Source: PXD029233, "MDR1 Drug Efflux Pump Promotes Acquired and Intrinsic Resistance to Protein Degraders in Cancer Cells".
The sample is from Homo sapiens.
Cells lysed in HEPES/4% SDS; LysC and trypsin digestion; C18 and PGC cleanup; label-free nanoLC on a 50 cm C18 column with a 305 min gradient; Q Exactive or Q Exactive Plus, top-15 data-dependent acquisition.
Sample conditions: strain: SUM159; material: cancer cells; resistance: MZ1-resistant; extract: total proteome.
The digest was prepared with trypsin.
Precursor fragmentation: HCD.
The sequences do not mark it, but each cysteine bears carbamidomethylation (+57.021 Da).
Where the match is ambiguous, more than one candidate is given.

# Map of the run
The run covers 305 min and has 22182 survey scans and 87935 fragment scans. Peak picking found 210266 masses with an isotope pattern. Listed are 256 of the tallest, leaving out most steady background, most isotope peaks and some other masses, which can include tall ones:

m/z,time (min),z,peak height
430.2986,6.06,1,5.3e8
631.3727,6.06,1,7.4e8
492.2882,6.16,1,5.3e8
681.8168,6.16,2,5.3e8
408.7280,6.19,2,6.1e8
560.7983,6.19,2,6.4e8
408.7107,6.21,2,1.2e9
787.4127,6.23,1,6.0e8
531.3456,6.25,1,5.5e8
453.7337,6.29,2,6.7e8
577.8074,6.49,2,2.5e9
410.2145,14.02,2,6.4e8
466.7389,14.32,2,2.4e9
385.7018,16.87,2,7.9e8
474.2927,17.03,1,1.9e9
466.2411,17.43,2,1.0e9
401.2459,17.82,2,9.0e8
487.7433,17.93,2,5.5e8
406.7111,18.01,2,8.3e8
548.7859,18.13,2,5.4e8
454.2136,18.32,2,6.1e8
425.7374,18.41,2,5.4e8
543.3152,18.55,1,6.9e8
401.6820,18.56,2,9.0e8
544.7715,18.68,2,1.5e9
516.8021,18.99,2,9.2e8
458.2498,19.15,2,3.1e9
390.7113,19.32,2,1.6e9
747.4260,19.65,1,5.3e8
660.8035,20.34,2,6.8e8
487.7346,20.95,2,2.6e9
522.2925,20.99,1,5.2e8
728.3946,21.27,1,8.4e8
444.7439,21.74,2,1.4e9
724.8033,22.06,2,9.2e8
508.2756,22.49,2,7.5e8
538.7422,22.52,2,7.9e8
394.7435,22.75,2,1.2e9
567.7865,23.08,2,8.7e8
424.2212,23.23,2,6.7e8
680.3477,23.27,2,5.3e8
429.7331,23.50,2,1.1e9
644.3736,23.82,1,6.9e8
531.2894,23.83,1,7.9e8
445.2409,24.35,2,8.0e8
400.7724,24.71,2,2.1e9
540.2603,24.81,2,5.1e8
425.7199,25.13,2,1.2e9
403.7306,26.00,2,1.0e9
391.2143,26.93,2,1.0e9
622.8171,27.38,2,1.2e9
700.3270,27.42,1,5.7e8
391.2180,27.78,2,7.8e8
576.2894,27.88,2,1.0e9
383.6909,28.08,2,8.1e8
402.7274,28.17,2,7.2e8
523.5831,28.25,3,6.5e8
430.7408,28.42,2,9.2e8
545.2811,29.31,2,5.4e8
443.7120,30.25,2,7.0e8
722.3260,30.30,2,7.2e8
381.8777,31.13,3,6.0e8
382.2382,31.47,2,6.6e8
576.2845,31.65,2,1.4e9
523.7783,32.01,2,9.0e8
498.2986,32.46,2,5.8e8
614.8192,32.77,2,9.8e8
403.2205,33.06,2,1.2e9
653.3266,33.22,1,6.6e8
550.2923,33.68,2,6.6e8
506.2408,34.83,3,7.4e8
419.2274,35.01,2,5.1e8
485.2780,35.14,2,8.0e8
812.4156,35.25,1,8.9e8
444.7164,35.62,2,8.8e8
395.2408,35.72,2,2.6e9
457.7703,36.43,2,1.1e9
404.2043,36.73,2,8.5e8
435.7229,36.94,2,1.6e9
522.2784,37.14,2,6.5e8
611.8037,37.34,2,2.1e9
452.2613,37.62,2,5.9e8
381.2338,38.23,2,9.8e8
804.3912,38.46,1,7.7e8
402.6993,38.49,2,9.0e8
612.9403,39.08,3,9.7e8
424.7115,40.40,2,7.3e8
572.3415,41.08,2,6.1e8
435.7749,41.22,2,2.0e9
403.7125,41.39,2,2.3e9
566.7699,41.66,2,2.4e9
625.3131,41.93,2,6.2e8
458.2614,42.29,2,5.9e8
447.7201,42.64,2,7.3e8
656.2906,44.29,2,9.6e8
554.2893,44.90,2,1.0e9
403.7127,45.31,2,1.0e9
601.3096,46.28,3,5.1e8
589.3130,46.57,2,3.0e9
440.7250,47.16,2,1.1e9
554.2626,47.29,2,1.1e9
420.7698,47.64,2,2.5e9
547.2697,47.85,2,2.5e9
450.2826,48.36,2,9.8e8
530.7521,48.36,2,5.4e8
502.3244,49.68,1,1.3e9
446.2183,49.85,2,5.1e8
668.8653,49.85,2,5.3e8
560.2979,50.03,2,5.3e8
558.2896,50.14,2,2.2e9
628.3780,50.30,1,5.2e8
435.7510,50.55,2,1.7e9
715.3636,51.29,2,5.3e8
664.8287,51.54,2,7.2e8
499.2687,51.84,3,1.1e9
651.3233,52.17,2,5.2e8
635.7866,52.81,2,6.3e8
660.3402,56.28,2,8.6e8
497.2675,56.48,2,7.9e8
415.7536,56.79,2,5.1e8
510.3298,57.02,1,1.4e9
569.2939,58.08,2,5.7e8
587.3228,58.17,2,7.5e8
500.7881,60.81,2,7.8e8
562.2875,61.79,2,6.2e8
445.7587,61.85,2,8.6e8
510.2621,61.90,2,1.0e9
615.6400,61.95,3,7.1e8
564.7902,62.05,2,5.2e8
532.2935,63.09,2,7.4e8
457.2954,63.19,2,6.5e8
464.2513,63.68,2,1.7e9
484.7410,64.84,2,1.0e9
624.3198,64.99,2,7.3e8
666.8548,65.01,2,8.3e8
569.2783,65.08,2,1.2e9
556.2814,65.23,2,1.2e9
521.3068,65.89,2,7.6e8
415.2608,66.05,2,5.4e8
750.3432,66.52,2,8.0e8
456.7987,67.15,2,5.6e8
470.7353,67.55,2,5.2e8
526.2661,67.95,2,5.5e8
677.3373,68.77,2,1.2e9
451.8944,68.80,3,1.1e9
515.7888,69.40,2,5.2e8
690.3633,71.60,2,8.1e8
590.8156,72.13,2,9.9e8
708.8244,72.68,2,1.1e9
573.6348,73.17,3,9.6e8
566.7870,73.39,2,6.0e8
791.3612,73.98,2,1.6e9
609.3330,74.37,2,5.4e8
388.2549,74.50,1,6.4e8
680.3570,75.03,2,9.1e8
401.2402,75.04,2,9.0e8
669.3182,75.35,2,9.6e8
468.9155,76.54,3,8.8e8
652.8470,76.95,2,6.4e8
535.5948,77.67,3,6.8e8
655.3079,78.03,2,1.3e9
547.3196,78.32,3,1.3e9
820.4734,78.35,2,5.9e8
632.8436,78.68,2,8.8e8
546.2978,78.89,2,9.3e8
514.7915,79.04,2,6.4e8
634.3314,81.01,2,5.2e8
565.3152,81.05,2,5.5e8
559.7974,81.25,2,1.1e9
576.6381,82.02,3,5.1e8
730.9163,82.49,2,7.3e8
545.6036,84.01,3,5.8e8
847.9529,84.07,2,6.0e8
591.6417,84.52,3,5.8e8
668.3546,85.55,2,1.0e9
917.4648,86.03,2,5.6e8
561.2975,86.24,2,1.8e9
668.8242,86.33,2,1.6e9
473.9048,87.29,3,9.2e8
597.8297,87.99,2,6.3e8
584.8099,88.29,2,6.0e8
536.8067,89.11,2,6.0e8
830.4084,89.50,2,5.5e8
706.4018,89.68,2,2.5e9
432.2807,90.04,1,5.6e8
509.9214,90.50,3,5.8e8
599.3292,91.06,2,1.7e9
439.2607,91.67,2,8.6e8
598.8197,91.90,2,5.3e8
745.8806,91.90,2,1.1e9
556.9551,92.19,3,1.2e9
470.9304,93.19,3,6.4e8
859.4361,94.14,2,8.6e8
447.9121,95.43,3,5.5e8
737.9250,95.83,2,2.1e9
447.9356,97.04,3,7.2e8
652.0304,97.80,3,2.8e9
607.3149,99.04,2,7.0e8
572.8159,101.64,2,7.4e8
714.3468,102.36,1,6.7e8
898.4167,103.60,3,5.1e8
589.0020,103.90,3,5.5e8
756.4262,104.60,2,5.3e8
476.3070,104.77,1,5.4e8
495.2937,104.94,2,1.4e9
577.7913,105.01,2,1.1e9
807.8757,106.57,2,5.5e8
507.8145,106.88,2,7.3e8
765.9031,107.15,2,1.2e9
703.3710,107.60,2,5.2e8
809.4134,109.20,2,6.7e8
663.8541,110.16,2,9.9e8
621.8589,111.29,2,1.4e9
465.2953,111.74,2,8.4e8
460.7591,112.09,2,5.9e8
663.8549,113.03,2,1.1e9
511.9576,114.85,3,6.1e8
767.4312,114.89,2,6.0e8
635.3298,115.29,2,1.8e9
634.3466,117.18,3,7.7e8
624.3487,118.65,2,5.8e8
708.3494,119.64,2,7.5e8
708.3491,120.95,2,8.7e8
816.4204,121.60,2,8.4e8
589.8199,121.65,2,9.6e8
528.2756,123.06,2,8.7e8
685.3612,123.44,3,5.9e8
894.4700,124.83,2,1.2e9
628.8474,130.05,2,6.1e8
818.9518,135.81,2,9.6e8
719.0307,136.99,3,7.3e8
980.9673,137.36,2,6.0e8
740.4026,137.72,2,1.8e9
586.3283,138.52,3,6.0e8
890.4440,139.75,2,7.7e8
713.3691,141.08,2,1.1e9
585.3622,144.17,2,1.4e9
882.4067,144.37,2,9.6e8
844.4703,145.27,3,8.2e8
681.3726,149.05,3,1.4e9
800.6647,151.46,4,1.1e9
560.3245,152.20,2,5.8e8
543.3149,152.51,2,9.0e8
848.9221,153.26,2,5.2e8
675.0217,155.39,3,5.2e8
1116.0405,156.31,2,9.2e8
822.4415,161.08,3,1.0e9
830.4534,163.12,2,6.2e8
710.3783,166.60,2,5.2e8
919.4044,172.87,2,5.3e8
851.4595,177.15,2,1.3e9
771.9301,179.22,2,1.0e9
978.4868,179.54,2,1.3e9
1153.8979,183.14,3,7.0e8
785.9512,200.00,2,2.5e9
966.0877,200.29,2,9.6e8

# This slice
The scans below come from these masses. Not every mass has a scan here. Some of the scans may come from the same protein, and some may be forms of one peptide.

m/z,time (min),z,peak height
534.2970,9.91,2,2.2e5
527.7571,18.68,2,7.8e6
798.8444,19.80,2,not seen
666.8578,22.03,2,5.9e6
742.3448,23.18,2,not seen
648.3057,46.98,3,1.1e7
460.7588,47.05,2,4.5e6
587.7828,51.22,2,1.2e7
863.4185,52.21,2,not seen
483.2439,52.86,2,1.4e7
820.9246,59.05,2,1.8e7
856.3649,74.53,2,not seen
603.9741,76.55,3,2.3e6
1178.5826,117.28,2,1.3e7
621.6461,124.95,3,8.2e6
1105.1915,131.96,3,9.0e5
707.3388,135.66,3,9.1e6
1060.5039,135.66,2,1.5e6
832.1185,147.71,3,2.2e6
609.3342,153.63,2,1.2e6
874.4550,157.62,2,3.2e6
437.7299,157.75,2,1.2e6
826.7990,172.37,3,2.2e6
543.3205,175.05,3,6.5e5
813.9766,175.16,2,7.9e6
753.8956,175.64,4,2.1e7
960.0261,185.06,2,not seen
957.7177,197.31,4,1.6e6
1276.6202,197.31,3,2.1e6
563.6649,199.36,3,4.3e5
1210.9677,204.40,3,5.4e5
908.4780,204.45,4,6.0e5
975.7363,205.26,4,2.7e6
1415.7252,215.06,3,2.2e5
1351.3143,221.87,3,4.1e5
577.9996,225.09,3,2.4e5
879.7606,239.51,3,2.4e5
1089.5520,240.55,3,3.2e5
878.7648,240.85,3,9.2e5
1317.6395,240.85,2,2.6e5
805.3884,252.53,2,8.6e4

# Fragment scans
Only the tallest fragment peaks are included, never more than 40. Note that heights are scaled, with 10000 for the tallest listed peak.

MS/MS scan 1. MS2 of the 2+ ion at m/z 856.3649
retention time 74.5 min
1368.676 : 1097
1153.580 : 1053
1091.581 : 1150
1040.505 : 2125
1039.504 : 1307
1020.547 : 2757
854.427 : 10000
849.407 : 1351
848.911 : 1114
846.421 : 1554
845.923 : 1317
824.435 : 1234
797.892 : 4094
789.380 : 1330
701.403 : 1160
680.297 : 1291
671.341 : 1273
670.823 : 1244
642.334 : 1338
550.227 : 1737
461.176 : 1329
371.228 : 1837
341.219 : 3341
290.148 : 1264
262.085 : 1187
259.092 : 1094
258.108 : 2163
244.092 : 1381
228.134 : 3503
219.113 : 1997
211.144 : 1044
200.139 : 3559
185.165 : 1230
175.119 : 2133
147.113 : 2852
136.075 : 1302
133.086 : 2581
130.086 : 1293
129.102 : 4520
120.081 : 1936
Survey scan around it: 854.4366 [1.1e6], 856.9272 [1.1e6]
Match: NILVSDM(ox)EM(ox)NEQQE
Reliability: strong
Annotated peaks: 228.134: b2; 341.219: b3; 642.334: b6; 789.380: b7; 258.108: y2-H2O; 259.092: y2-NH3; 854.427: b8-CH4SO; 200.139: a2

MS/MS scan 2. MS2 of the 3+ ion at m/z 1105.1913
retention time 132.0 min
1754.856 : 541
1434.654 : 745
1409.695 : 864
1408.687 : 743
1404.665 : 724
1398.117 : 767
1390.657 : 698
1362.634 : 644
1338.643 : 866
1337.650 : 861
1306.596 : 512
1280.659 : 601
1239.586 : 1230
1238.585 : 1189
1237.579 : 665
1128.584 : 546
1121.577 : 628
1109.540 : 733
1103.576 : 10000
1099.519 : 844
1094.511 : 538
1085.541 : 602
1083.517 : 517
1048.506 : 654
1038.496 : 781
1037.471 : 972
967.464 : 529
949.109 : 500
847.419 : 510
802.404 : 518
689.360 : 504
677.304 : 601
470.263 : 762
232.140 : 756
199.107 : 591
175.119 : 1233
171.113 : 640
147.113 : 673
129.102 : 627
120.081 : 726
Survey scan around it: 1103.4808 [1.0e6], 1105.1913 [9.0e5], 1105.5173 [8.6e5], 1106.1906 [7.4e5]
Match: TPIGTPAM(diox)NMATPTPGHIMSM(ox)TPEQLQAWR
Reliability: very weak
Close rivals: TPIGTPAMNM(diox)ATPTPGHIMSM(ox)TPEQLQAWR (very weak)
The doubt is over which residue is modified.
Annotated peaks, taking the likeliest candidate: 175.119: y1; 1128.584: y9; 1362.634: y11; 1048.506: y18 2+; 199.107: b2; 470.263: b5; 967.464: b19-H2O 2+; 171.113: a2; 1099.519: parent-NH3 3+

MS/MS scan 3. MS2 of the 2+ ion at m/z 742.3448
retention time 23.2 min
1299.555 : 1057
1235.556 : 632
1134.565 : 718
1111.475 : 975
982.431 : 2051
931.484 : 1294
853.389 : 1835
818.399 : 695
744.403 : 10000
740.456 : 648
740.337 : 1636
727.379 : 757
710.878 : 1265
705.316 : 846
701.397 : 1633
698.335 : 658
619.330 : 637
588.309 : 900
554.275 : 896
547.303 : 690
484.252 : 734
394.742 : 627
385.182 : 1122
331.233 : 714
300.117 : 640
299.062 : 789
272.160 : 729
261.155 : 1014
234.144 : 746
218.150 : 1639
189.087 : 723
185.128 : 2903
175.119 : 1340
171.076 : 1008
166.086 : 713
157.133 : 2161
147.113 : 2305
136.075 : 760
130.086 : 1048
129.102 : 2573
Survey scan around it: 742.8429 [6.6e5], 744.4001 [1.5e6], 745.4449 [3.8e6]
Match: LASTEESM(ox)CQLAK
Reliability: very strong
Annotated peaks: 147.113: y1; 218.150: y2; 331.233: y3; 853.389: y7; 982.431: y8; 1111.475: y9; 1299.555: y11; 185.128: b2; 272.160: b3; 129.102: y1-H2O; 130.086: y1-NH3; 1235.556: y11-CH4SO; 157.133: a2
Likely also present: LGM(ox)HVIIAGNNDSK (2+), giving 234.144: y2; 554.275: b5; 705.316: y7; 818.399: y8; 931.484: y9

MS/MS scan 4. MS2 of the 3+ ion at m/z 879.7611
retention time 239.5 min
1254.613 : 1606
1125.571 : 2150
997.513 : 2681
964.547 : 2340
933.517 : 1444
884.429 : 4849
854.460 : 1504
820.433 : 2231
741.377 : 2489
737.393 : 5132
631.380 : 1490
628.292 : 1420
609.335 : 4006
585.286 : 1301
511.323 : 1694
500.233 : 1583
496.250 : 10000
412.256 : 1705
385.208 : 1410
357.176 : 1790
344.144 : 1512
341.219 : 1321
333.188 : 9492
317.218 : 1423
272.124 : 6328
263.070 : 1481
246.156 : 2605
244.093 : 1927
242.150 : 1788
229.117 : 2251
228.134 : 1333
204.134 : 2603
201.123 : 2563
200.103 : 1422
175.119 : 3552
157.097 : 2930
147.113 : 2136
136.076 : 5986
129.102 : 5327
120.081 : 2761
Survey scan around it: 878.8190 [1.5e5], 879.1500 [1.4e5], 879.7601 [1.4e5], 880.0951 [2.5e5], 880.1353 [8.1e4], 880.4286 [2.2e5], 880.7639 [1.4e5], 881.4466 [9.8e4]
Match: no confident match

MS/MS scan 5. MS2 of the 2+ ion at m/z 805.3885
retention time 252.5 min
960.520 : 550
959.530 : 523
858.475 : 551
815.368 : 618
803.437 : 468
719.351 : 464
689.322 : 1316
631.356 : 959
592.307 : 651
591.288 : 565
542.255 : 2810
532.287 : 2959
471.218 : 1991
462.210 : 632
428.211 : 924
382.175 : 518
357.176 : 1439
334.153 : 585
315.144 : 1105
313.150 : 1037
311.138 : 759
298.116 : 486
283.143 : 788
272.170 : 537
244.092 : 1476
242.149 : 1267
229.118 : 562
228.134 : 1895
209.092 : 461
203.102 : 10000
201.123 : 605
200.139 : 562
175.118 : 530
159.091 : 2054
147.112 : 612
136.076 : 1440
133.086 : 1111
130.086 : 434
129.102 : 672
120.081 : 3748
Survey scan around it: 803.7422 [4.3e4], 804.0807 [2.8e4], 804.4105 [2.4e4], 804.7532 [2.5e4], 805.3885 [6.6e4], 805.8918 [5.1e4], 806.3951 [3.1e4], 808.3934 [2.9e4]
Match: (carb)-ALQDAFSGLFWQPS
Reliability: weak
Annotated peaks: 203.102: y2; 228.134: b2; 471.218: b4; 542.255: b5; 689.322: b6; 313.150: y3-H2O; 815.368: b8-H2O; 200.139: a2; 242.149: LQ internal; 244.092: QD internal; 315.144: WQ internal; 334.153: FW internal; 357.176: LQD internal; 428.211: LQDA internal; 462.210: FWQ internal; 120.081: imm F; 159.091: imm W

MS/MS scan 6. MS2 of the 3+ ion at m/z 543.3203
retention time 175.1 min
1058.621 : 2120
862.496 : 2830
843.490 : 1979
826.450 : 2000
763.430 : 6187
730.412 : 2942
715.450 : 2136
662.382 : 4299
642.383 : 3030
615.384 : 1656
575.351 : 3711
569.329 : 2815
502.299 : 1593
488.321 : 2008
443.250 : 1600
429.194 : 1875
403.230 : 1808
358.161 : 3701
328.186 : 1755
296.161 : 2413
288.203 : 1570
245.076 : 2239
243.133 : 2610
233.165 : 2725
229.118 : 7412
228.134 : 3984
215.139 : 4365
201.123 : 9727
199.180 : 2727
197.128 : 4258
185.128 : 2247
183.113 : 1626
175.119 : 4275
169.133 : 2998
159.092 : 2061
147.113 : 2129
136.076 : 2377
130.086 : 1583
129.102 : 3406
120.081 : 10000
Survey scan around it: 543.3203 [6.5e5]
Match: DLVQLPVVTSSTIVR as its M+1 isotope
Reliability: very strong
Annotated peaks: 175.119: y1; 488.321: y4; 575.351: y5; 662.382: y6; 763.430: y7; 862.496: y8; 1058.621: y10; 229.118: b2; 328.186: b3; 569.329: b5; 201.123: a2

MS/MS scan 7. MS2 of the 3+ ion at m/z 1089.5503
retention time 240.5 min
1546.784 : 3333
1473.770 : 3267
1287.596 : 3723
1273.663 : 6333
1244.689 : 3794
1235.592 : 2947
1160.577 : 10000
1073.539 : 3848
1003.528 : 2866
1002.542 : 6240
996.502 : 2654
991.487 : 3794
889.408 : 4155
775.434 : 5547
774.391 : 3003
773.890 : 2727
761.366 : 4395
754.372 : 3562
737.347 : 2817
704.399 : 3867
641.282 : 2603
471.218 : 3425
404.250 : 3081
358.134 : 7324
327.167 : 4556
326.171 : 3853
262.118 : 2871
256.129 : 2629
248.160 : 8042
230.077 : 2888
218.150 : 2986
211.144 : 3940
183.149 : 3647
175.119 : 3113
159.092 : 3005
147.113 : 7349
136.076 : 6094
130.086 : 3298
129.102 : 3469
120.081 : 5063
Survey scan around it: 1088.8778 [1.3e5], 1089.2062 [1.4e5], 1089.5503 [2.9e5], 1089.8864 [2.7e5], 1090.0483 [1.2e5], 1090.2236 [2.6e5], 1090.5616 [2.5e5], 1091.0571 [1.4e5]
Match: DNQLTSLPLDFGTWTSM(ox)VELNLATNQLTK
Reliability: strong
Annotated peaks: 147.113: y1; 248.160: y2; 704.399: y6; 775.434: y7; 1002.542: y9; 1244.689: y11; 230.077: b2; 358.134: b3; 471.218: b4; 129.102: y1-H2O; 130.086: y1-NH3; 1473.770: y13-NH3; 641.282: b6-H2O; 754.372: b7-H2O; 183.149: LP-CO internal; 211.144: LP internal; 326.171: PLD internal; 120.081: imm F; 159.092: imm W

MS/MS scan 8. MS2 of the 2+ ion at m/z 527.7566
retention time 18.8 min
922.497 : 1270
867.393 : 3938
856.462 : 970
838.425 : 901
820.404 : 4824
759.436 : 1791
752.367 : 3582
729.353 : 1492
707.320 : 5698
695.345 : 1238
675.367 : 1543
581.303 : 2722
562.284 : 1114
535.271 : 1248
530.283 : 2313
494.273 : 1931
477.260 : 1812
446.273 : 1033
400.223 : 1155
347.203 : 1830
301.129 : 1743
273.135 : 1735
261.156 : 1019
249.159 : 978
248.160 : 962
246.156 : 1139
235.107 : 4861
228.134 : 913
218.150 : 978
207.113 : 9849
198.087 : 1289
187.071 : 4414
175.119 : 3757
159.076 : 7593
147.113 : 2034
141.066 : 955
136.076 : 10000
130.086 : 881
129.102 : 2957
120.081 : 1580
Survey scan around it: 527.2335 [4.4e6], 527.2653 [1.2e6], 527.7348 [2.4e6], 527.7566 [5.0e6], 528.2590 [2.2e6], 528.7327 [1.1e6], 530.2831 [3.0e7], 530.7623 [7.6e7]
Match: AYLGDTSEAK
Reliability: very strong
Annotated peaks: 147.113: y1; 218.150: y2; 535.271: y5; 707.320: y7; 820.404: y8; 235.107: b2; 129.102: y1-H2O; 130.086: y1-NH3; 207.113: a2; 136.076: imm Y

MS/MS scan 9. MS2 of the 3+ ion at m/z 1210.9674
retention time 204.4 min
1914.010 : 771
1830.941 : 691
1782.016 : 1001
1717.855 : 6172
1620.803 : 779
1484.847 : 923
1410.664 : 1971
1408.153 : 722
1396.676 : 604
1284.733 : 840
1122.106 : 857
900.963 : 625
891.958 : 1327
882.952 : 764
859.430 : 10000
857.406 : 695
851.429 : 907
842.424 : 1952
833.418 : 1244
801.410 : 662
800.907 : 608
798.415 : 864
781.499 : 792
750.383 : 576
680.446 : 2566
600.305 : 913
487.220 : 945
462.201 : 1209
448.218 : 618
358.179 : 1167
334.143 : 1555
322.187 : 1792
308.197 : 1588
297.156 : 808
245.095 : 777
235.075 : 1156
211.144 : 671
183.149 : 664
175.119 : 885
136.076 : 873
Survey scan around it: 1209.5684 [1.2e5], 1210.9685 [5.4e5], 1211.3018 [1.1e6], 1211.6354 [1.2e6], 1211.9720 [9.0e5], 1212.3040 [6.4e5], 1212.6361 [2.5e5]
Match: M(ox)PIEIEQKPAQFATTVLPPIPANSFQLESDFR
Reliability: strong
Annotated peaks: 175.119: y1; 322.187: y2; 1410.664: y12; 1620.803: y14; 1717.855: y15; 859.430: y15 2+; 1830.941: y16; 245.095: b2; 358.179: b3; 487.220: b4; 600.305: b5; 857.406: b7; 750.383: b13 2+; 800.907: b14 2+; 851.429: b15 2+; 900.963: b16 2+; 1914.010: b17; 842.424: b15-H2O 2+; 891.958: b16-H2O 2+; 183.149: PI-CO internal; 211.144: PI internal; 297.156: PAQ internal; 308.197: LPP internal; 448.218: QFAT internal; 801.410: b14 2+ M+1

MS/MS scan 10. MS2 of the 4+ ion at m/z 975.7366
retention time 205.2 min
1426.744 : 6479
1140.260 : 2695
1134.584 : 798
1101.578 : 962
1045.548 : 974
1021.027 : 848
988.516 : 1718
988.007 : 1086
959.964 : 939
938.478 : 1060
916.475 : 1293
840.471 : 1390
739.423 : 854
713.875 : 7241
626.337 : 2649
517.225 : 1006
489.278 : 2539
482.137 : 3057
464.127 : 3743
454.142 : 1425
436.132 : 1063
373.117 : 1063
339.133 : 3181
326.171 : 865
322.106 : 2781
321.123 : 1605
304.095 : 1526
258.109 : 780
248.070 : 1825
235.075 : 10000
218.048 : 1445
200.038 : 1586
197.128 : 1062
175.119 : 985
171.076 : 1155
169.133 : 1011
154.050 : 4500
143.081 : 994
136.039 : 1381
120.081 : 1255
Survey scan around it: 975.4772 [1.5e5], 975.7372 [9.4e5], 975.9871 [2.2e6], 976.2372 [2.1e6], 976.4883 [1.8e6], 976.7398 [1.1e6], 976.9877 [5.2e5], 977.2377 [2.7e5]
Match: SM(ox)SCPSTGLTEDILTHIGNVASSVPVENFTIHGGLSR
Reliability: strong
Annotated peaks: 175.119: y1; 489.278: y5; 626.337: y6; 739.423: y7; 840.471: y8; 1101.578: y10; 1426.744: y13; 713.875: y13 2+; 1021.027: y20 2+; 988.516: y28 3+; 1140.260: y33 3+; 235.075: b2; 322.106: b3; 482.137: b4; 171.076: b2-CH4SO; 258.109: b3-CH4SO; 304.095: b3-H2O; 464.127: b4-H2O; 454.142: a4; 169.133: VP-CO internal; 197.128: VP internal; 248.070: SC internal; 326.171: PVE internal; 120.081: imm F

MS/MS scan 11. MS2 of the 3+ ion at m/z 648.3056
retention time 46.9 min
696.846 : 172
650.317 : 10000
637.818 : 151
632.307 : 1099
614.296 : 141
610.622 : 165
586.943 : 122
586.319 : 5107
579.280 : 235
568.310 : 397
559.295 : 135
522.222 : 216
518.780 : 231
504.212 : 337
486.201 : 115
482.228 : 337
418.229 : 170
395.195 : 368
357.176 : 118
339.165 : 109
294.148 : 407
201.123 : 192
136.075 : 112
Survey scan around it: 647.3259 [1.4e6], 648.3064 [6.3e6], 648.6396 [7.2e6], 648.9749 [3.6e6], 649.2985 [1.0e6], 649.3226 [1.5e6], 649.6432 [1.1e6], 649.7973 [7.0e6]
Match: (ac)-AAGGDHGSPDSYRSPLASR
Reliability: weak
Annotated peaks: 518.780: y9 2+; 696.846: y13 2+; 586.943: y17 3+; 610.622: y18 3+; 136.075: imm Y

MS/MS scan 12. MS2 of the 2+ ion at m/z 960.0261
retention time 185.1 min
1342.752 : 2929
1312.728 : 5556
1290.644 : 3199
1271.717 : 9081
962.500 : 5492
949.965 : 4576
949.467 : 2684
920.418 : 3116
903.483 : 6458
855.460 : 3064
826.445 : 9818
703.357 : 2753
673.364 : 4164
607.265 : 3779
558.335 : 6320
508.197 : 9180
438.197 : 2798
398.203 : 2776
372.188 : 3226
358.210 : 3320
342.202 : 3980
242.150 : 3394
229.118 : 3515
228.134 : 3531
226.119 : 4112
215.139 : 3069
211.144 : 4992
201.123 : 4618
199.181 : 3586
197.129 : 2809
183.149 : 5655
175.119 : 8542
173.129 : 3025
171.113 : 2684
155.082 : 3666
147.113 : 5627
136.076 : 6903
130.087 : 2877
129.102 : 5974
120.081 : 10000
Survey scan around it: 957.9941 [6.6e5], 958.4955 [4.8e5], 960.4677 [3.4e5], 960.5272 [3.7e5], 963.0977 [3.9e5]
Match: LPGPPDAPGAVFVLGGEGLR
Reliability: strong
Annotated peaks: 175.119: y1; 1271.717: y13; 1342.752: y14; 826.445: y17 2+; 903.483: y19 2+; 211.144: b2; 183.149: a2; 226.119: APG internal; 228.134: GAV internal; 438.197: PDAPG internal; 120.081: imm F

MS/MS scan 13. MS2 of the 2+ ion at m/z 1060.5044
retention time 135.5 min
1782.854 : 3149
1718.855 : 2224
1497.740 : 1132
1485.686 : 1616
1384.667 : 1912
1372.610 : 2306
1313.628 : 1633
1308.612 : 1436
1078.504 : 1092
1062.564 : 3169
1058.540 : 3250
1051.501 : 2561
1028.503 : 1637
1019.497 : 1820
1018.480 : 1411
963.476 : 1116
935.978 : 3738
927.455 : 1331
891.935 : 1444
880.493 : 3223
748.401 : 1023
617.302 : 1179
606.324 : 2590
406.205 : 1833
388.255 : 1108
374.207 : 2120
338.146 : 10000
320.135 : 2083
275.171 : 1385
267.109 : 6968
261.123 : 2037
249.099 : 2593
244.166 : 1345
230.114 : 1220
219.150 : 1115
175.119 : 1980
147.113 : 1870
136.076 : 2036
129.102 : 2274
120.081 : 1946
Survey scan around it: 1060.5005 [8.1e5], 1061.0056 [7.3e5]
Match: EHAPSIIFM(ox)DEIDSIGSSR
Reliability: very strong
Annotated peaks: 175.119: y1; 406.205: y4; 606.324: y6; 963.476: y9; 1078.504: y10; 1372.610: y12; 1485.686: y13; 1782.854: y16; 891.935: y16 2+; 927.455: y17 2+; 267.109: b2; 338.146: b3; 748.401: b7; 1308.612: y12-CH4SO; 1718.855: y16-CH4SO; 249.099: b2-H2O; 320.135: b3-H2O; 617.302: b6-H2O; 1028.503: parent-CH4SO 2+; 1051.501: parent-H2O 2+; 120.081: imm F

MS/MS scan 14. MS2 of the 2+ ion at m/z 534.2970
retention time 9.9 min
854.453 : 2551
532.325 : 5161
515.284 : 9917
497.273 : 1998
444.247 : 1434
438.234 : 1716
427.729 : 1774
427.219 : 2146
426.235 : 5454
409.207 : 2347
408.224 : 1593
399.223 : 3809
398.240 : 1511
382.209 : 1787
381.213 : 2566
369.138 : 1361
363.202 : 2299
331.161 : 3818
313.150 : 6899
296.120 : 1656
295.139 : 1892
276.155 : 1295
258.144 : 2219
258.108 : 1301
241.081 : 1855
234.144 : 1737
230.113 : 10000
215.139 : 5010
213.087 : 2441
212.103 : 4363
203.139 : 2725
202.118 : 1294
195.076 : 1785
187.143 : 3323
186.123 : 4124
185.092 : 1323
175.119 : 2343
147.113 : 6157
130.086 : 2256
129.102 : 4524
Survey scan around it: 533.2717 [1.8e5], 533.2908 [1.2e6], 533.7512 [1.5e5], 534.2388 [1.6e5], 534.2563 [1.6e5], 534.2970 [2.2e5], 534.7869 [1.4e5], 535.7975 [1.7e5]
Match: KKMEIYQK
Reliability: weak
Annotated peaks: 147.113: y1; 438.234: y3; 129.102: y1-H2O; 130.086: y1-NH3; 258.144: y2-NH3

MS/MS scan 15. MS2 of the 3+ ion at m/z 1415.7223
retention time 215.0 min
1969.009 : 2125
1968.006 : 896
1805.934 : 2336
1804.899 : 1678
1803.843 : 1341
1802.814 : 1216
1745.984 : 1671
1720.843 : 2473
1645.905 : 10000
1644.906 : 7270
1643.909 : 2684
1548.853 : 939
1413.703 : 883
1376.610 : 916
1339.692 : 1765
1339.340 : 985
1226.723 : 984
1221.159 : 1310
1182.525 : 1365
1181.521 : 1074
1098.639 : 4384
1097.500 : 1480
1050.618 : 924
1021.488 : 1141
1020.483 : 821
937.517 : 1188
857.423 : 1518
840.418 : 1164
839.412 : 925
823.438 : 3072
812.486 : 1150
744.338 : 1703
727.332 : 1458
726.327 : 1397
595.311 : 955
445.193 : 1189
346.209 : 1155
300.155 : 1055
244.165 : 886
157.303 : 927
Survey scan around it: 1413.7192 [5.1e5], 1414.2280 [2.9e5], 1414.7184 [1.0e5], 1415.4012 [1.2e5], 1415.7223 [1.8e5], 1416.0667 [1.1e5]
Match: IDSYQEPFTHSAPESIPDTFEDAVNILKPSTIIGVAGAGR as its M+2 isotope
Reliability: weak
Annotated peaks: 1098.639: y12; 1226.723: y13; 1221.159: y24 2+; 1376.610: b12; 1802.814: b16

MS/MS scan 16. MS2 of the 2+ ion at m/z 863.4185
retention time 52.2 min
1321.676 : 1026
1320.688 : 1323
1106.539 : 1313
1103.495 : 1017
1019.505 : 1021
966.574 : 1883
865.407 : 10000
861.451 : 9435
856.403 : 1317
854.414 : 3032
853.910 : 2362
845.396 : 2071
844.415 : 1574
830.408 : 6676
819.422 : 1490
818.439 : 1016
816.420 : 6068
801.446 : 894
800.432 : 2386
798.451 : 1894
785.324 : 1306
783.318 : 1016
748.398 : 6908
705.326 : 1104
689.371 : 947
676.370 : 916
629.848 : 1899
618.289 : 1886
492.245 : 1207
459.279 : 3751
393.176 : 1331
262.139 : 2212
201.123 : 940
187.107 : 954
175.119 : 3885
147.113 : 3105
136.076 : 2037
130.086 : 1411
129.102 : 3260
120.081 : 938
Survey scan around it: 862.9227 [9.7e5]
Match: SVEGRPM(ox)FVSPCVDK as its M+2 isotope
Reliability: strong
Annotated peaks: 147.113: y1; 262.139: y2; 618.289: y5; 705.326: y6; 187.107: b2; 1019.505: b9; 1106.539: b10; 129.102: y1-H2O; 130.086: y1-NH3; 830.408: parent-CH4SO 2+; 853.910: parent-NH3 2+; 120.081: imm F; 854.414: parent-NH3 2+ M+1

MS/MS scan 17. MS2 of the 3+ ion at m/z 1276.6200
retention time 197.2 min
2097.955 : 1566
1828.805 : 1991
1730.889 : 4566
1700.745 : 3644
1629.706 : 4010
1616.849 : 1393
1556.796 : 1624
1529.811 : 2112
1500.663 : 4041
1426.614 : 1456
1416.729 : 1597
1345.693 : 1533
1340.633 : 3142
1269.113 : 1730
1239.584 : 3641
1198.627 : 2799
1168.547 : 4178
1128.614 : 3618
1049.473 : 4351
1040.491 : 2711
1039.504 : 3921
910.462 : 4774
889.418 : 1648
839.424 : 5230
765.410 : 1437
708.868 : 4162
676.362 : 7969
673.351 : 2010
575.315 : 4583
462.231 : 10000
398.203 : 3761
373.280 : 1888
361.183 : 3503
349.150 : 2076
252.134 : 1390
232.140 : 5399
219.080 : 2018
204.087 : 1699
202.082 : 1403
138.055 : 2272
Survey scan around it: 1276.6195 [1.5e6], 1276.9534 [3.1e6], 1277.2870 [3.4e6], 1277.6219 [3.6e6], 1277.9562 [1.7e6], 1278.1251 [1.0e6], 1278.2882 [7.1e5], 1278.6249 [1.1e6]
Match: AM(ox)ASINERPVIFALSNPTAQAECTAEEAYTLTEGR
Reliability: very strong
Annotated peaks: 232.140: y2; 361.183: y3; 462.231: y4; 575.315: y5; 676.362: y6; 839.424: y7; 910.462: y8; 1039.504: y9; 1168.547: y10; 1239.584: y11; 1340.633: y12; 1500.663: y13; 1629.706: y14; 1700.745: y15; 1828.805: y16; 2097.955: y19; 1049.473: y19 2+; 219.080: b2; 889.418: b8; 1198.627: b11; 1345.693: b12; 673.351: b12 2+; 1416.729: b13; 708.868: b13 2+; 1529.811: b14; 765.410: b14 2+; 1616.849: b15; 1730.889: b16; 202.082: SN internal; 398.203: PTAQ internal

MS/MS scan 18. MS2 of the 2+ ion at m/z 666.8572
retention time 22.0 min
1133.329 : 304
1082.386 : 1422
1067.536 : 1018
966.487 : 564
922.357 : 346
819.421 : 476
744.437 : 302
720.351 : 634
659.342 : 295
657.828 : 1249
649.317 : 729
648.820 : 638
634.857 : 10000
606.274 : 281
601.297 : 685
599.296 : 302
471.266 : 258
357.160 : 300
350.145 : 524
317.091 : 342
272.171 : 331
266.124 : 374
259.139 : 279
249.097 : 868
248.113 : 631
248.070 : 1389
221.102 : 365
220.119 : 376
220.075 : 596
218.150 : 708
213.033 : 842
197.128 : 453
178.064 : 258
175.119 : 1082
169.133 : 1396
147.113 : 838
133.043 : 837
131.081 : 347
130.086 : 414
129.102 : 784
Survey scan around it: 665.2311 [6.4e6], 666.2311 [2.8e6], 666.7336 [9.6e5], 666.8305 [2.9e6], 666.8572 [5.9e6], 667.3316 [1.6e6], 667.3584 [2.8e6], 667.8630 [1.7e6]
Match: ARDM(ox)VGQVAITR
Reliability: weak
Annotated peaks: 175.119: y1; 744.437: y7; 259.139: y2-NH3; 634.857: parent-CH4SO 2+

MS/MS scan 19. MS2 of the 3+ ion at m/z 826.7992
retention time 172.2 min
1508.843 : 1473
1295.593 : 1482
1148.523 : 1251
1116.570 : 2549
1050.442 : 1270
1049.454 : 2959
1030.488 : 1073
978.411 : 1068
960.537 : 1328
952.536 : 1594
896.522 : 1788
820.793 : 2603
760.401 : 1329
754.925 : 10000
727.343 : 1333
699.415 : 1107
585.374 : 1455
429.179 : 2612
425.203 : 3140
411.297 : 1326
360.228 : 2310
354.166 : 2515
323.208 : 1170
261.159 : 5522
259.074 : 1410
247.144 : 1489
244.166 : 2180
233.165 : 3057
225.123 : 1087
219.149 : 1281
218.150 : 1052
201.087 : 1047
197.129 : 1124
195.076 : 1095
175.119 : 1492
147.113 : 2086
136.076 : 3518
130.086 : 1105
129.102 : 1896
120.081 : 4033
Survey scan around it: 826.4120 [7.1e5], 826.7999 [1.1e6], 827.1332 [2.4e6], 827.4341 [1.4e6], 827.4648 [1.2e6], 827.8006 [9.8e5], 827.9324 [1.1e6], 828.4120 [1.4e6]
Match: QM(ox)LGLQGLLPPKIETQDIQALR
Reliability: weak
Annotated peaks: 175.119: y1; 1508.843: y13; 754.925: y13 2+; 896.522: y16 2+; 259.074: b2-NH3; 429.179: b4-NH3; 727.343: b7-NH3; 952.536: b9-H2O; 820.793: parent-H2O 3+; 323.208: PPK internal

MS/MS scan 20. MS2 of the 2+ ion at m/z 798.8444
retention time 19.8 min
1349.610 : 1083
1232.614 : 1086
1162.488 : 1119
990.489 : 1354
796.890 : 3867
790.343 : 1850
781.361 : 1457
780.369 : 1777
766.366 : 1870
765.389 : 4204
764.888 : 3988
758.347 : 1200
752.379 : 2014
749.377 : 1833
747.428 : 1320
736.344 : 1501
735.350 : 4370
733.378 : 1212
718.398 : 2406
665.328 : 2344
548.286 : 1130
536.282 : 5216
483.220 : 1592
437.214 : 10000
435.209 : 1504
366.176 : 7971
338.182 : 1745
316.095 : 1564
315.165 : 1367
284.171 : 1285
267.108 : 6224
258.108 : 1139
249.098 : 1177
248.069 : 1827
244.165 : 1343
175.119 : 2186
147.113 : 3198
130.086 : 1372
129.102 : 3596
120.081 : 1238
Match: SCTEETHGFICQK
Reliability: very strong
Annotated peaks: 147.113: y1; 435.209: y3; 548.286: y4; 752.379: y6; 990.489: y8; 1349.610: y11; 248.069: b2; 1162.488: b10; 129.102: y1-H2O; 130.086: y1-NH3; 735.350: y6-NH3; 790.343: parent-NH3 2+; 120.081: imm F

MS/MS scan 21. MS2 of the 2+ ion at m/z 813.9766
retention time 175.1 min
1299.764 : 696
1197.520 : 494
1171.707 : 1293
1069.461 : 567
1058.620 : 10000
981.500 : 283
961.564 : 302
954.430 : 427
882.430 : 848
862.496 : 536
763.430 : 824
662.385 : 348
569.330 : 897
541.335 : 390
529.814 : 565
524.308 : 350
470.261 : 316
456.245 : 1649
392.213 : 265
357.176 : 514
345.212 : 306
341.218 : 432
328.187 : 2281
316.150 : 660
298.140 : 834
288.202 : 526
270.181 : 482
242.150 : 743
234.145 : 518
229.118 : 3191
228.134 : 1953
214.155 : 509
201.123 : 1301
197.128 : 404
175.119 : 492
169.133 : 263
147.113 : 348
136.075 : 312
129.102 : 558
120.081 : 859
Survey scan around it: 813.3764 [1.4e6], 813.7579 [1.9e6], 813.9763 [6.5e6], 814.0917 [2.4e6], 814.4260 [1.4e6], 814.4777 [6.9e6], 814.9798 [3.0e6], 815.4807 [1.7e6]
Match: DLVQLPVVTSSTIVR
Reliability: very strong
Annotated peaks: 175.119: y1; 662.385: y6; 763.430: y7; 862.496: y8; 961.564: y9; 1058.620: y10; 529.814: y10 2+; 1171.707: y11; 1299.764: y12; 229.118: b2; 328.187: b3; 456.245: b4; 569.330: b5; 201.123: a2; 541.335: a5; 169.133: PV-CO internal; 197.128: PV internal; 214.155: QL-CO internal; 228.134: VQ internal; 242.150: QL internal; 341.218: LVQ internal

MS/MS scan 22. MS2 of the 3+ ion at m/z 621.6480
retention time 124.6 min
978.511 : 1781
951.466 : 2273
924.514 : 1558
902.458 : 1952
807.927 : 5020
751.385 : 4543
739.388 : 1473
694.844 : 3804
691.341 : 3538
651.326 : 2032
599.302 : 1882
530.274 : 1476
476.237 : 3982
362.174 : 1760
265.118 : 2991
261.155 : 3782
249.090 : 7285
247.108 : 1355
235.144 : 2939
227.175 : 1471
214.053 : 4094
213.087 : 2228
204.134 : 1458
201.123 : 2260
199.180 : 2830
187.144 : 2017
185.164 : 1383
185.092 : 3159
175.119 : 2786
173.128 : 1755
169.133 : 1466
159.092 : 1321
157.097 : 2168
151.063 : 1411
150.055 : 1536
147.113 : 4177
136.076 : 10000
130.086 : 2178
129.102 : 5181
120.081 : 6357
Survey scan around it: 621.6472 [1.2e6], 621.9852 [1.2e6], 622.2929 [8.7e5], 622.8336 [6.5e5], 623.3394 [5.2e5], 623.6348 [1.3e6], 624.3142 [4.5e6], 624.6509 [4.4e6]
Match: TM(ox)IISPERLDPFADGGK
Reliability: very strong
Annotated peaks: 147.113: y1; 204.134: y2; 261.155: y3; 691.341: y7; 651.326: y12 2+; 694.844: y13 2+; 751.385: y14 2+; 807.927: y15 2+; 249.090: b2; 362.174: b3; 129.102: y1-H2O; 130.086: y1-NH3; 185.092: b2-CH4SO; 120.081: imm F

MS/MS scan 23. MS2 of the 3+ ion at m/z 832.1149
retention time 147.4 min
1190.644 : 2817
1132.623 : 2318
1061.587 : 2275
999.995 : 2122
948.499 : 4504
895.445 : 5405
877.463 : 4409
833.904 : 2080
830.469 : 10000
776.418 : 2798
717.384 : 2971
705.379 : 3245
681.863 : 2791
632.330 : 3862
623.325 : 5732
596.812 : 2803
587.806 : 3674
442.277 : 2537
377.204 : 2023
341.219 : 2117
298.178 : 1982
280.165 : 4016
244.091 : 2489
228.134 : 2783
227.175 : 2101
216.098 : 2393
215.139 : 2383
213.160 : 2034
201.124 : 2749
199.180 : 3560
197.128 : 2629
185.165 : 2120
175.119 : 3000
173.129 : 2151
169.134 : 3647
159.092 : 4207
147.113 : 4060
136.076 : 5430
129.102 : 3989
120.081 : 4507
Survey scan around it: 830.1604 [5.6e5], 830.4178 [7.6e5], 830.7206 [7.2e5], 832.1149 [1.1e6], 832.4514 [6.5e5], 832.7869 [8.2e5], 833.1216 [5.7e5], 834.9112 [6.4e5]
Match: M(ox)QLHGIAQPVTAVALATASLQTEK
Reliability: strong
Annotated peaks: 147.113: y1; 377.204: y3; 705.379: y6; 776.418: y7; 877.463: y8; 948.499: y9; 1061.587: y10; 1132.623: y11; 895.445: b8; 596.812: b11 2+; 632.330: b12 2+; 681.863: b13 2+; 717.384: b14 2+; 129.102: y1-H2O; 587.806: b11-H2O 2+; 623.325: b12-H2O 2+; 280.165: PVT-H2O internal; 298.178: PVT internal

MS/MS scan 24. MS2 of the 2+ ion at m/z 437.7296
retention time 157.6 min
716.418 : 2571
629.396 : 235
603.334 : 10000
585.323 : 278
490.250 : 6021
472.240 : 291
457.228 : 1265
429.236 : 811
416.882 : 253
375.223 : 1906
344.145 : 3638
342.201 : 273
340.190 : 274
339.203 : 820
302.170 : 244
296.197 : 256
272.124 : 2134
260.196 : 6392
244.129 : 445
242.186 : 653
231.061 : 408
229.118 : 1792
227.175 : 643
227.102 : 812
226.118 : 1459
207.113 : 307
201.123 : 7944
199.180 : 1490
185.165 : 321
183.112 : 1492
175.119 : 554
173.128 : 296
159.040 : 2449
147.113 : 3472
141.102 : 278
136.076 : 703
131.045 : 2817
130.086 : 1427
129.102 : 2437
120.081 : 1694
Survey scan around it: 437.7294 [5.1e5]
Match: (ac)-AGTLDLDK
Reliability: strong
Annotated peaks: 147.113: y1; 375.223: y3; 490.250: y4; 603.334: y5; 302.170: y5 2+; 272.124: b3; 129.102: y1-H2O; 130.086: y1-NH3; 472.240: y4-H2O; 585.323: y5-H2O; 244.129: a3; 342.201: LDL internal; 344.145: DLD internal; 457.228: LDLD internal

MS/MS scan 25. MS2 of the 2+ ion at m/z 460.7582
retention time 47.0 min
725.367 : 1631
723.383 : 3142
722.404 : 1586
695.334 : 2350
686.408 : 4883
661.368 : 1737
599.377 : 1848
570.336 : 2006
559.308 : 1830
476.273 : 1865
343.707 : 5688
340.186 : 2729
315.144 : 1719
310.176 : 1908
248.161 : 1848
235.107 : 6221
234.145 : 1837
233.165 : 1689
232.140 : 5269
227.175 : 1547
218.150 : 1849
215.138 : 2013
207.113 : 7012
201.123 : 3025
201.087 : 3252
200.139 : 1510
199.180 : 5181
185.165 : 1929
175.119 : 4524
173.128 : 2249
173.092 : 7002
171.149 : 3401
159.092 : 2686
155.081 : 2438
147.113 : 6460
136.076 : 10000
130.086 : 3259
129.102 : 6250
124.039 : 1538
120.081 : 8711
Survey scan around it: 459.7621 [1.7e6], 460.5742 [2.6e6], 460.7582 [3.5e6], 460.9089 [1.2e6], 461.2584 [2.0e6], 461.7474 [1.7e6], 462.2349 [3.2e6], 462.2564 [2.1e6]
Match: AYPLEVTK
Reliability: strong
Annotated peaks: 147.113: y1; 248.161: y2; 476.273: y4; 686.408: y6; 343.707: y6 2+; 235.107: b2; 129.102: y1-H2O; 130.086: y1-NH3; 207.113: a2; 340.186: PLE internal; 136.076: imm Y

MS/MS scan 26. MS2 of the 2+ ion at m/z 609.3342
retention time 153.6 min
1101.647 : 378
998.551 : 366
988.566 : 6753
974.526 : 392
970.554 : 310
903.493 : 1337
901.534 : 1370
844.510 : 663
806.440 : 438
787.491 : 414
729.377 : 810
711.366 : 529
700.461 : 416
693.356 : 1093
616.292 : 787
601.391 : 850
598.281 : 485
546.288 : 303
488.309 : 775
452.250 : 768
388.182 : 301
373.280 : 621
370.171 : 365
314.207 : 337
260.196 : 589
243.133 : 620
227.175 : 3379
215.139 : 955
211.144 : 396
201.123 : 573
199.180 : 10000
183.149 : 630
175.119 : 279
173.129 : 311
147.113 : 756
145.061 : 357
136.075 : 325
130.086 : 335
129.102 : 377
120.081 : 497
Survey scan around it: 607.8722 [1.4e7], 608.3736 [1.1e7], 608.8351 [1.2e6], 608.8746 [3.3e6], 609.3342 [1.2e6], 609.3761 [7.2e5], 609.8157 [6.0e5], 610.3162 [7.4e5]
Match: ELAPLFEELR as its M+1 isotope
Reliability: strong
Annotated peaks: 175.119: y1; 546.288: y4; 693.356: y5; 806.440: y6; 903.493: y7; 452.250: y7 2+; 974.526: y8; 243.133: b2; 215.139: a2; 120.081: imm F
Likely also present: LLSGGSVLDIIK (2+), giving 147.113: y1; 227.175: b2; 260.196: y2; 314.207: b3; 373.280: y3; 488.309: y4; 601.391: y5; 700.461: y6; 787.491: y7; 844.510: y8; 901.534: y9; 988.566: y10; 1101.647: y11

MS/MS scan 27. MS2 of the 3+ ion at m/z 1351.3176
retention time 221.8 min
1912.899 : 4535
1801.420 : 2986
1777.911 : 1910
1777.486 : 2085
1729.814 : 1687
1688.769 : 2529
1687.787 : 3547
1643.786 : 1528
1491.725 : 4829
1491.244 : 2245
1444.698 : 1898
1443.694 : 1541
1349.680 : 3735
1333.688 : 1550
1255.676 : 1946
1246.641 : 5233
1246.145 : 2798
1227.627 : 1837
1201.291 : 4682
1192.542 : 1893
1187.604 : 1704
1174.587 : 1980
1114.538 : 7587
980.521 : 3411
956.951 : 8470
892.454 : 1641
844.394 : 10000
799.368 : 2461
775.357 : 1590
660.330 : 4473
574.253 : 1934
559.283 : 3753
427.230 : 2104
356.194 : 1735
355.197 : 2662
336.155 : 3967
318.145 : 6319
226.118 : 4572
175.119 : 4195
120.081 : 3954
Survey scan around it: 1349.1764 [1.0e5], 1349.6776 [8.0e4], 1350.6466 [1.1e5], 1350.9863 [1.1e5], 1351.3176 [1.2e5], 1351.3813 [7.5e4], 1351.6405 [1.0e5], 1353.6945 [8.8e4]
Match: NCTQNFLSQVLGVQNYASIPQPM(ox)TDLPELDTPESAR as its M+2 isotope
Reliability: moderate
Close rivals: NCTQNFLSQVLGVQN(deam)YASIPQPM(ox)TDLPELDTPESAR as its M+1 isotope (very weak)
Either deamidation, or the instrument picked a heavier isotope.
Annotated peaks, taking the likeliest candidate: 175.119: y1; 559.283: y5; 660.330: y6; 775.357: y7; 1114.538: y10; 1227.627: y11; 1443.694: y13; 1687.787: y15; 844.394: y15 2+; 1912.899: y17; 956.951: y17 2+; 1192.542: b10; 1444.698: b13-NH3; 226.118: PQ internal; 574.253: PM(ox)TDL internal; 120.081: imm F

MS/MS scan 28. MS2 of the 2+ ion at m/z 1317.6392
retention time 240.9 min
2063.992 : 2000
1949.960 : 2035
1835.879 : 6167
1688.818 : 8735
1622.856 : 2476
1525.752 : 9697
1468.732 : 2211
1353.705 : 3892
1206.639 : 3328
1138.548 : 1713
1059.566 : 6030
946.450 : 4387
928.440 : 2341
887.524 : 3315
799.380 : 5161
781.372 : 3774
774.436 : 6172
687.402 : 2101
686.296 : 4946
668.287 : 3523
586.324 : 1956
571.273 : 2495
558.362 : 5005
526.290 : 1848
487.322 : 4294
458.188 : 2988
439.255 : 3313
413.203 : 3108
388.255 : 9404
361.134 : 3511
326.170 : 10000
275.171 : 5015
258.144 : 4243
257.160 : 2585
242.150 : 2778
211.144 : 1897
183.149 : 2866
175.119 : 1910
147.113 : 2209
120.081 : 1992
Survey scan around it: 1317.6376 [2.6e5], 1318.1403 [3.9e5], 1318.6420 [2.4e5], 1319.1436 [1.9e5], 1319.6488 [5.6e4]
Match: ASDSPIDLFYGDFFGDISEAVIQK
Reliability: very strong
Annotated peaks: 147.113: y1; 275.171: y2; 388.255: y3; 487.322: y4; 558.362: y5; 687.402: y6; 774.436: y7; 887.524: y8; 1059.566: y10; 1206.639: y11; 1353.705: y12; 1468.732: y13; 1525.752: y14; 1688.818: y15; 1835.879: y16; 2063.992: y18; 361.134: b4; 458.188: b5; 571.273: b6; 686.296: b7; 799.380: b8; 946.450: b9; 257.160: y2-H2O; 258.144: y2-NH3; 668.287: b7-H2O; 781.372: b8-H2O; 928.440: b9-H2O; 183.149: PI-CO internal; 211.144: PI internal; 242.150: IQ internal; 326.170: PID internal; 413.203: DSPI internal; 439.255: PIDL internal; 586.324: PIDLF internal; 120.081: imm F

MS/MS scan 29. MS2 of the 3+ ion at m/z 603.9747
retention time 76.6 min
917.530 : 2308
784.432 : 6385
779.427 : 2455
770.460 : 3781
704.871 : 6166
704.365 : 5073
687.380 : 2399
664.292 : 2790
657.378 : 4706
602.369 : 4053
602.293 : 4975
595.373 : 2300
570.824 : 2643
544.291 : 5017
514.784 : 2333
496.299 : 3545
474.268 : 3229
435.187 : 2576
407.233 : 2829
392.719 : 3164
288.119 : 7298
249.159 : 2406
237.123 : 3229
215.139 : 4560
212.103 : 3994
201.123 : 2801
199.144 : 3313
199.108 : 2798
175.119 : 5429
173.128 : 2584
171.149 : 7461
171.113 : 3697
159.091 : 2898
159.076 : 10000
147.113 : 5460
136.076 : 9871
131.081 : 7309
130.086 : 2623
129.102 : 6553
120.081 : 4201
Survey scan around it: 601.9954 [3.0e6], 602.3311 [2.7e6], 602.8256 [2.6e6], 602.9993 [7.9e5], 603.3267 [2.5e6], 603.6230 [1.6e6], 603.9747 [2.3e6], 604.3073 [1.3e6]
Match: VVAHM(ox)M(ox)PDLPNVGLER
Reliability: strong
Annotated peaks: 175.119: y1; 474.268: y4; 687.380: y6; 784.432: y7; 392.719: y7 2+; 199.144: b2; 171.149: a2

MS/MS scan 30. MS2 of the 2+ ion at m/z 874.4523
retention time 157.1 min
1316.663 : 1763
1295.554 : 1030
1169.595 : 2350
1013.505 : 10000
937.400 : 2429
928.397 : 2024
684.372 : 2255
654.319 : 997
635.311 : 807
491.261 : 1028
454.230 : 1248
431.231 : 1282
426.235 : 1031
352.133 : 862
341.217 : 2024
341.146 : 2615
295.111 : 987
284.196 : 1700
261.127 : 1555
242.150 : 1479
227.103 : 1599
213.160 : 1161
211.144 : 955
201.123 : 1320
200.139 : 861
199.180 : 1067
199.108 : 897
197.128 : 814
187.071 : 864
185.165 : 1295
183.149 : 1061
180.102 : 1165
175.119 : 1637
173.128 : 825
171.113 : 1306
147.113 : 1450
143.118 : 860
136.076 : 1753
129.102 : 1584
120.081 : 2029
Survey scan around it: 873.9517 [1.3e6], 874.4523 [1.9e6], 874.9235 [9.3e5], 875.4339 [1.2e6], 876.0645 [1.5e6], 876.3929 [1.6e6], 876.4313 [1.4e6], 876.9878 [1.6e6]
Match: AVIM(ox)FGVPYVYTQSR as its M+1 isotope
Reliability: very strong
Annotated peaks: 175.119: y1; 491.261: y4; 654.319: y5; 1013.505: y8; 1169.595: y10; 1316.663: y11; 171.113: b2; 284.196: b3; 431.231: b4; 143.118: a2; 185.165: VI-CO internal; 197.128: VP internal; 213.160: VI internal; 261.127: IM(ox) internal; 295.111: M(ox)F internal; 352.133: M(ox)FG internal; 120.081: imm F; 136.076: imm Y

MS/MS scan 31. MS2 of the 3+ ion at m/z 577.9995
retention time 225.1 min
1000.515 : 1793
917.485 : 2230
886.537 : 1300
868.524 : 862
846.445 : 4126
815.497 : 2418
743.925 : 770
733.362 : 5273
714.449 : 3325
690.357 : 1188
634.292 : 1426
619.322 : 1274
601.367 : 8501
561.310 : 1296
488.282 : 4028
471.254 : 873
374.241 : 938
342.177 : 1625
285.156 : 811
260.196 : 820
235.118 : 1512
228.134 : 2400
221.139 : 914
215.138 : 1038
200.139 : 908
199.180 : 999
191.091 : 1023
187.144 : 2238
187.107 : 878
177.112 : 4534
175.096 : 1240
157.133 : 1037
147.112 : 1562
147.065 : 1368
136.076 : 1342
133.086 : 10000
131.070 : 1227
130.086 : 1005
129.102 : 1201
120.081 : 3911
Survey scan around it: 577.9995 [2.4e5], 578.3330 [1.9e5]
Match: (carb)-AIGPHDVLATLLNNLK
Reliability: moderate
Annotated peaks: 147.112: y1; 260.196: y2; 374.241: y3; 488.282: y4; 601.367: y5; 714.449: y6; 815.497: y7; 886.537: y8; 228.134: b2; 285.156: b3; 634.292: b6; 733.362: b7; 846.445: b8; 917.485: b9; 129.102: y1-H2O; 130.086: y1-NH3; 471.254: y4-NH3; 868.524: y8-H2O; 743.925: y14-H2O 2+; 1000.515: b10-H2O; 200.139: a2; 187.144: TL-CO internal; 215.138: TL internal; 235.118: PH internal; 342.177: LNN internal

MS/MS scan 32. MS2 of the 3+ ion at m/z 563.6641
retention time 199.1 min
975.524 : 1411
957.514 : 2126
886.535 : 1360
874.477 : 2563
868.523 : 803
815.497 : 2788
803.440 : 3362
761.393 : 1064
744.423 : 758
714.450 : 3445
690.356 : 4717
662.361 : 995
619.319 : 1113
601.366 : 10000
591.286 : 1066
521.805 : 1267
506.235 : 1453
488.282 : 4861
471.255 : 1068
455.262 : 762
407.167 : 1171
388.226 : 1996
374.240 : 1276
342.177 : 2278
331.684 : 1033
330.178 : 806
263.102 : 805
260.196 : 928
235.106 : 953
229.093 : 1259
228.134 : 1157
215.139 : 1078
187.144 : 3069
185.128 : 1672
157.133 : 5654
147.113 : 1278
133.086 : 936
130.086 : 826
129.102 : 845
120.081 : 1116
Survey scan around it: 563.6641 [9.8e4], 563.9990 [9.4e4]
Match: AIGPHDVLATLLNNLK
Reliability: very strong
Annotated peaks: 147.113: y1; 260.196: y2; 374.240: y3; 488.282: y4; 601.366: y5; 714.450: y6; 815.497: y7; 886.535: y8; 185.128: b2; 591.286: b6; 690.356: b7; 803.440: b8; 874.477: b9; 975.524: b10; 129.102: y1-H2O; 130.086: y1-NH3; 471.255: y4-NH3; 868.523: y8-H2O; 957.514: b10-H2O; 157.133: a2; 662.361: a7; 187.144: TL-CO internal; 215.139: TL internal; 228.134: LN internal; 229.093: NN internal; 342.177: LNN internal; 407.167: GPHD internal; 455.262: LLNN internal

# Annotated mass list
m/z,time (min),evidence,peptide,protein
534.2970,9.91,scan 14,KKMEIYQK (uncertain),"MNAT1, if the peptide is right"
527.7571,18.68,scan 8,AYLGDTSEAK,GIGYF2
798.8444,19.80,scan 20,SCTEETHGFICQK,MRC2
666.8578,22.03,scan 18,ARDM(ox)VGQVAITR (uncertain),"OGDH, if the peptide is right"
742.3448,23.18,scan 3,LASTEESM(ox)CQLAK,HIP1
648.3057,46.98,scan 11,(ac)-AAGGDHGSPDSYRSPLASR (uncertain),"ADSL, if the peptide is right"
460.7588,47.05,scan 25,AYPLEVTK,ERCC2
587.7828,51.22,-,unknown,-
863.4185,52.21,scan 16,SVEGRPM(ox)FVSPCVDK as its M+2 isotope,SART3
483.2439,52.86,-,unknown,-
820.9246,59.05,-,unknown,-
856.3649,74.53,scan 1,NILVSDM(ox)EM(ox)NEQQE,MRC2
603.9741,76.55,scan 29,VVAHM(ox)M(ox)PDLPNVGLER,ELP3
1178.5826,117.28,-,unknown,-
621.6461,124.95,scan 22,TM(ox)IISPERLDPFADGGK,SF3B1
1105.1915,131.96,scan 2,TPIGTPAM(diox)NMATPTPGHIMSM(ox)TPEQLQAWR (only a guess),"SF3B1, if the peptide is right"
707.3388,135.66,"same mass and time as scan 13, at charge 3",EHAPSIIFM(ox)DEIDSIGSSR,PSMC5
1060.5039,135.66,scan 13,EHAPSIIFM(ox)DEIDSIGSSR,PSMC5
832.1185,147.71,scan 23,M(ox)QLHGIAQPVTAVALATASLQTEK,GABPA
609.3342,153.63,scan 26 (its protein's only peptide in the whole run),ELAPLFEELR as its M+1 isotope,LAMTOR3 (rests on one peptide)
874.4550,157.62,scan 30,AVIM(ox)FGVPYVYTQSR as its M+1 isotope,ERCC2
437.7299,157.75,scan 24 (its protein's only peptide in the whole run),(ac)-AGTLDLDK,RASGRP2 (rests on one peptide)
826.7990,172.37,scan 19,QM(ox)LGLQGLLPPKIETQDIQALR (uncertain),"ME2, if the peptide is right"
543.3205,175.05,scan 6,DLVQLPVVTSSTIVR as its M+1 isotope,SEC24A
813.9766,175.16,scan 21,DLVQLPVVTSSTIVR,SEC24A
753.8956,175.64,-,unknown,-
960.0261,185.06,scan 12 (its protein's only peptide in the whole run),LPGPPDAPGAVFVLGGEGLR,PDXP (rests on one peptide)
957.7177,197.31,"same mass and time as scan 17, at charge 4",AM(ox)ASINERPVIFALSNPTAQAECTAEEAYTLTEGR,ME2
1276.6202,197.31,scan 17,AM(ox)ASINERPVIFALSNPTAQAECTAEEAYTLTEGR,ME2
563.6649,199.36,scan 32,AIGPHDVLATLLNNLK,SF3B1
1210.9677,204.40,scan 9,M(ox)PIEIEQKPAQFATTVLPPIPANSFQLESDFR,RPAP3
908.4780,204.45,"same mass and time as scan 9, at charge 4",M(ox)PIEIEQKPAQFATTVLPPIPANSFQLESDFR,RPAP3
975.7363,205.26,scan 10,SM(ox)SCPSTGLTEDILTHIGNVASSVPVENFTIHGGLSR,OGDH
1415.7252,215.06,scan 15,IDSYQEPFTHSAPESIPDTFEDAVNILKPSTIIGVAGAGR as its M+2 isotope (uncertain),"ME2, if the peptide is right"
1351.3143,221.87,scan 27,NCTQNFLSQVLGVQNYASIPQPM(ox)TDLPELDTPESAR as its M+2 isotope (uncertain),SEC24A
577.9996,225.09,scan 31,(carb)-AIGPHDVLATLLNNLK (uncertain),"SF3B1, if the peptide is right"
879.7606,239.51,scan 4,unknown,-
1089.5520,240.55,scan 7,DNQLTSLPLDFGTWTSM(ox)VELNLATNQLTK,SHOC2
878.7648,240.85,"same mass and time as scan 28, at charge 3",ASDSPIDLFYGDFFGDISEAVIQK,GDA
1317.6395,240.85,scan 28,ASDSPIDLFYGDFFGDISEAVIQK,GDA
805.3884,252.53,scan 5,(carb)-ALQDAFSGLFWQPS (only a guess),"MNAT1, if the peptide is right"

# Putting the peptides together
- Scans 1 and 20: 2 peptides of C-type mannose receptor 2 (MRC2, Q9UBG0). These scans cover residues 1097-1109 and 1466-1479 of its 1479 residues.
- Scans 6, 21 and 27: 2 peptides of Protein transport protein Sec24A (SEC24A, O95486). These scans cover residues 416-430 and 999-1034 of its 1093 residues.
- Scans 22 and 32: 2 peptides of Splicing factor 3B subunit 1 (SF3B1, O75533). These scans cover residues 125-141 and 1087-1102 of its 1304 residues. Scans 2 and 31 may belong here too.
- Scans 25 and 30: 2 peptides of General transcription and DNA repair factor IIH helicase subunit XPD (ERCC2, P18074). These scans cover residues 62-69 and 617-631 of its 760 residues.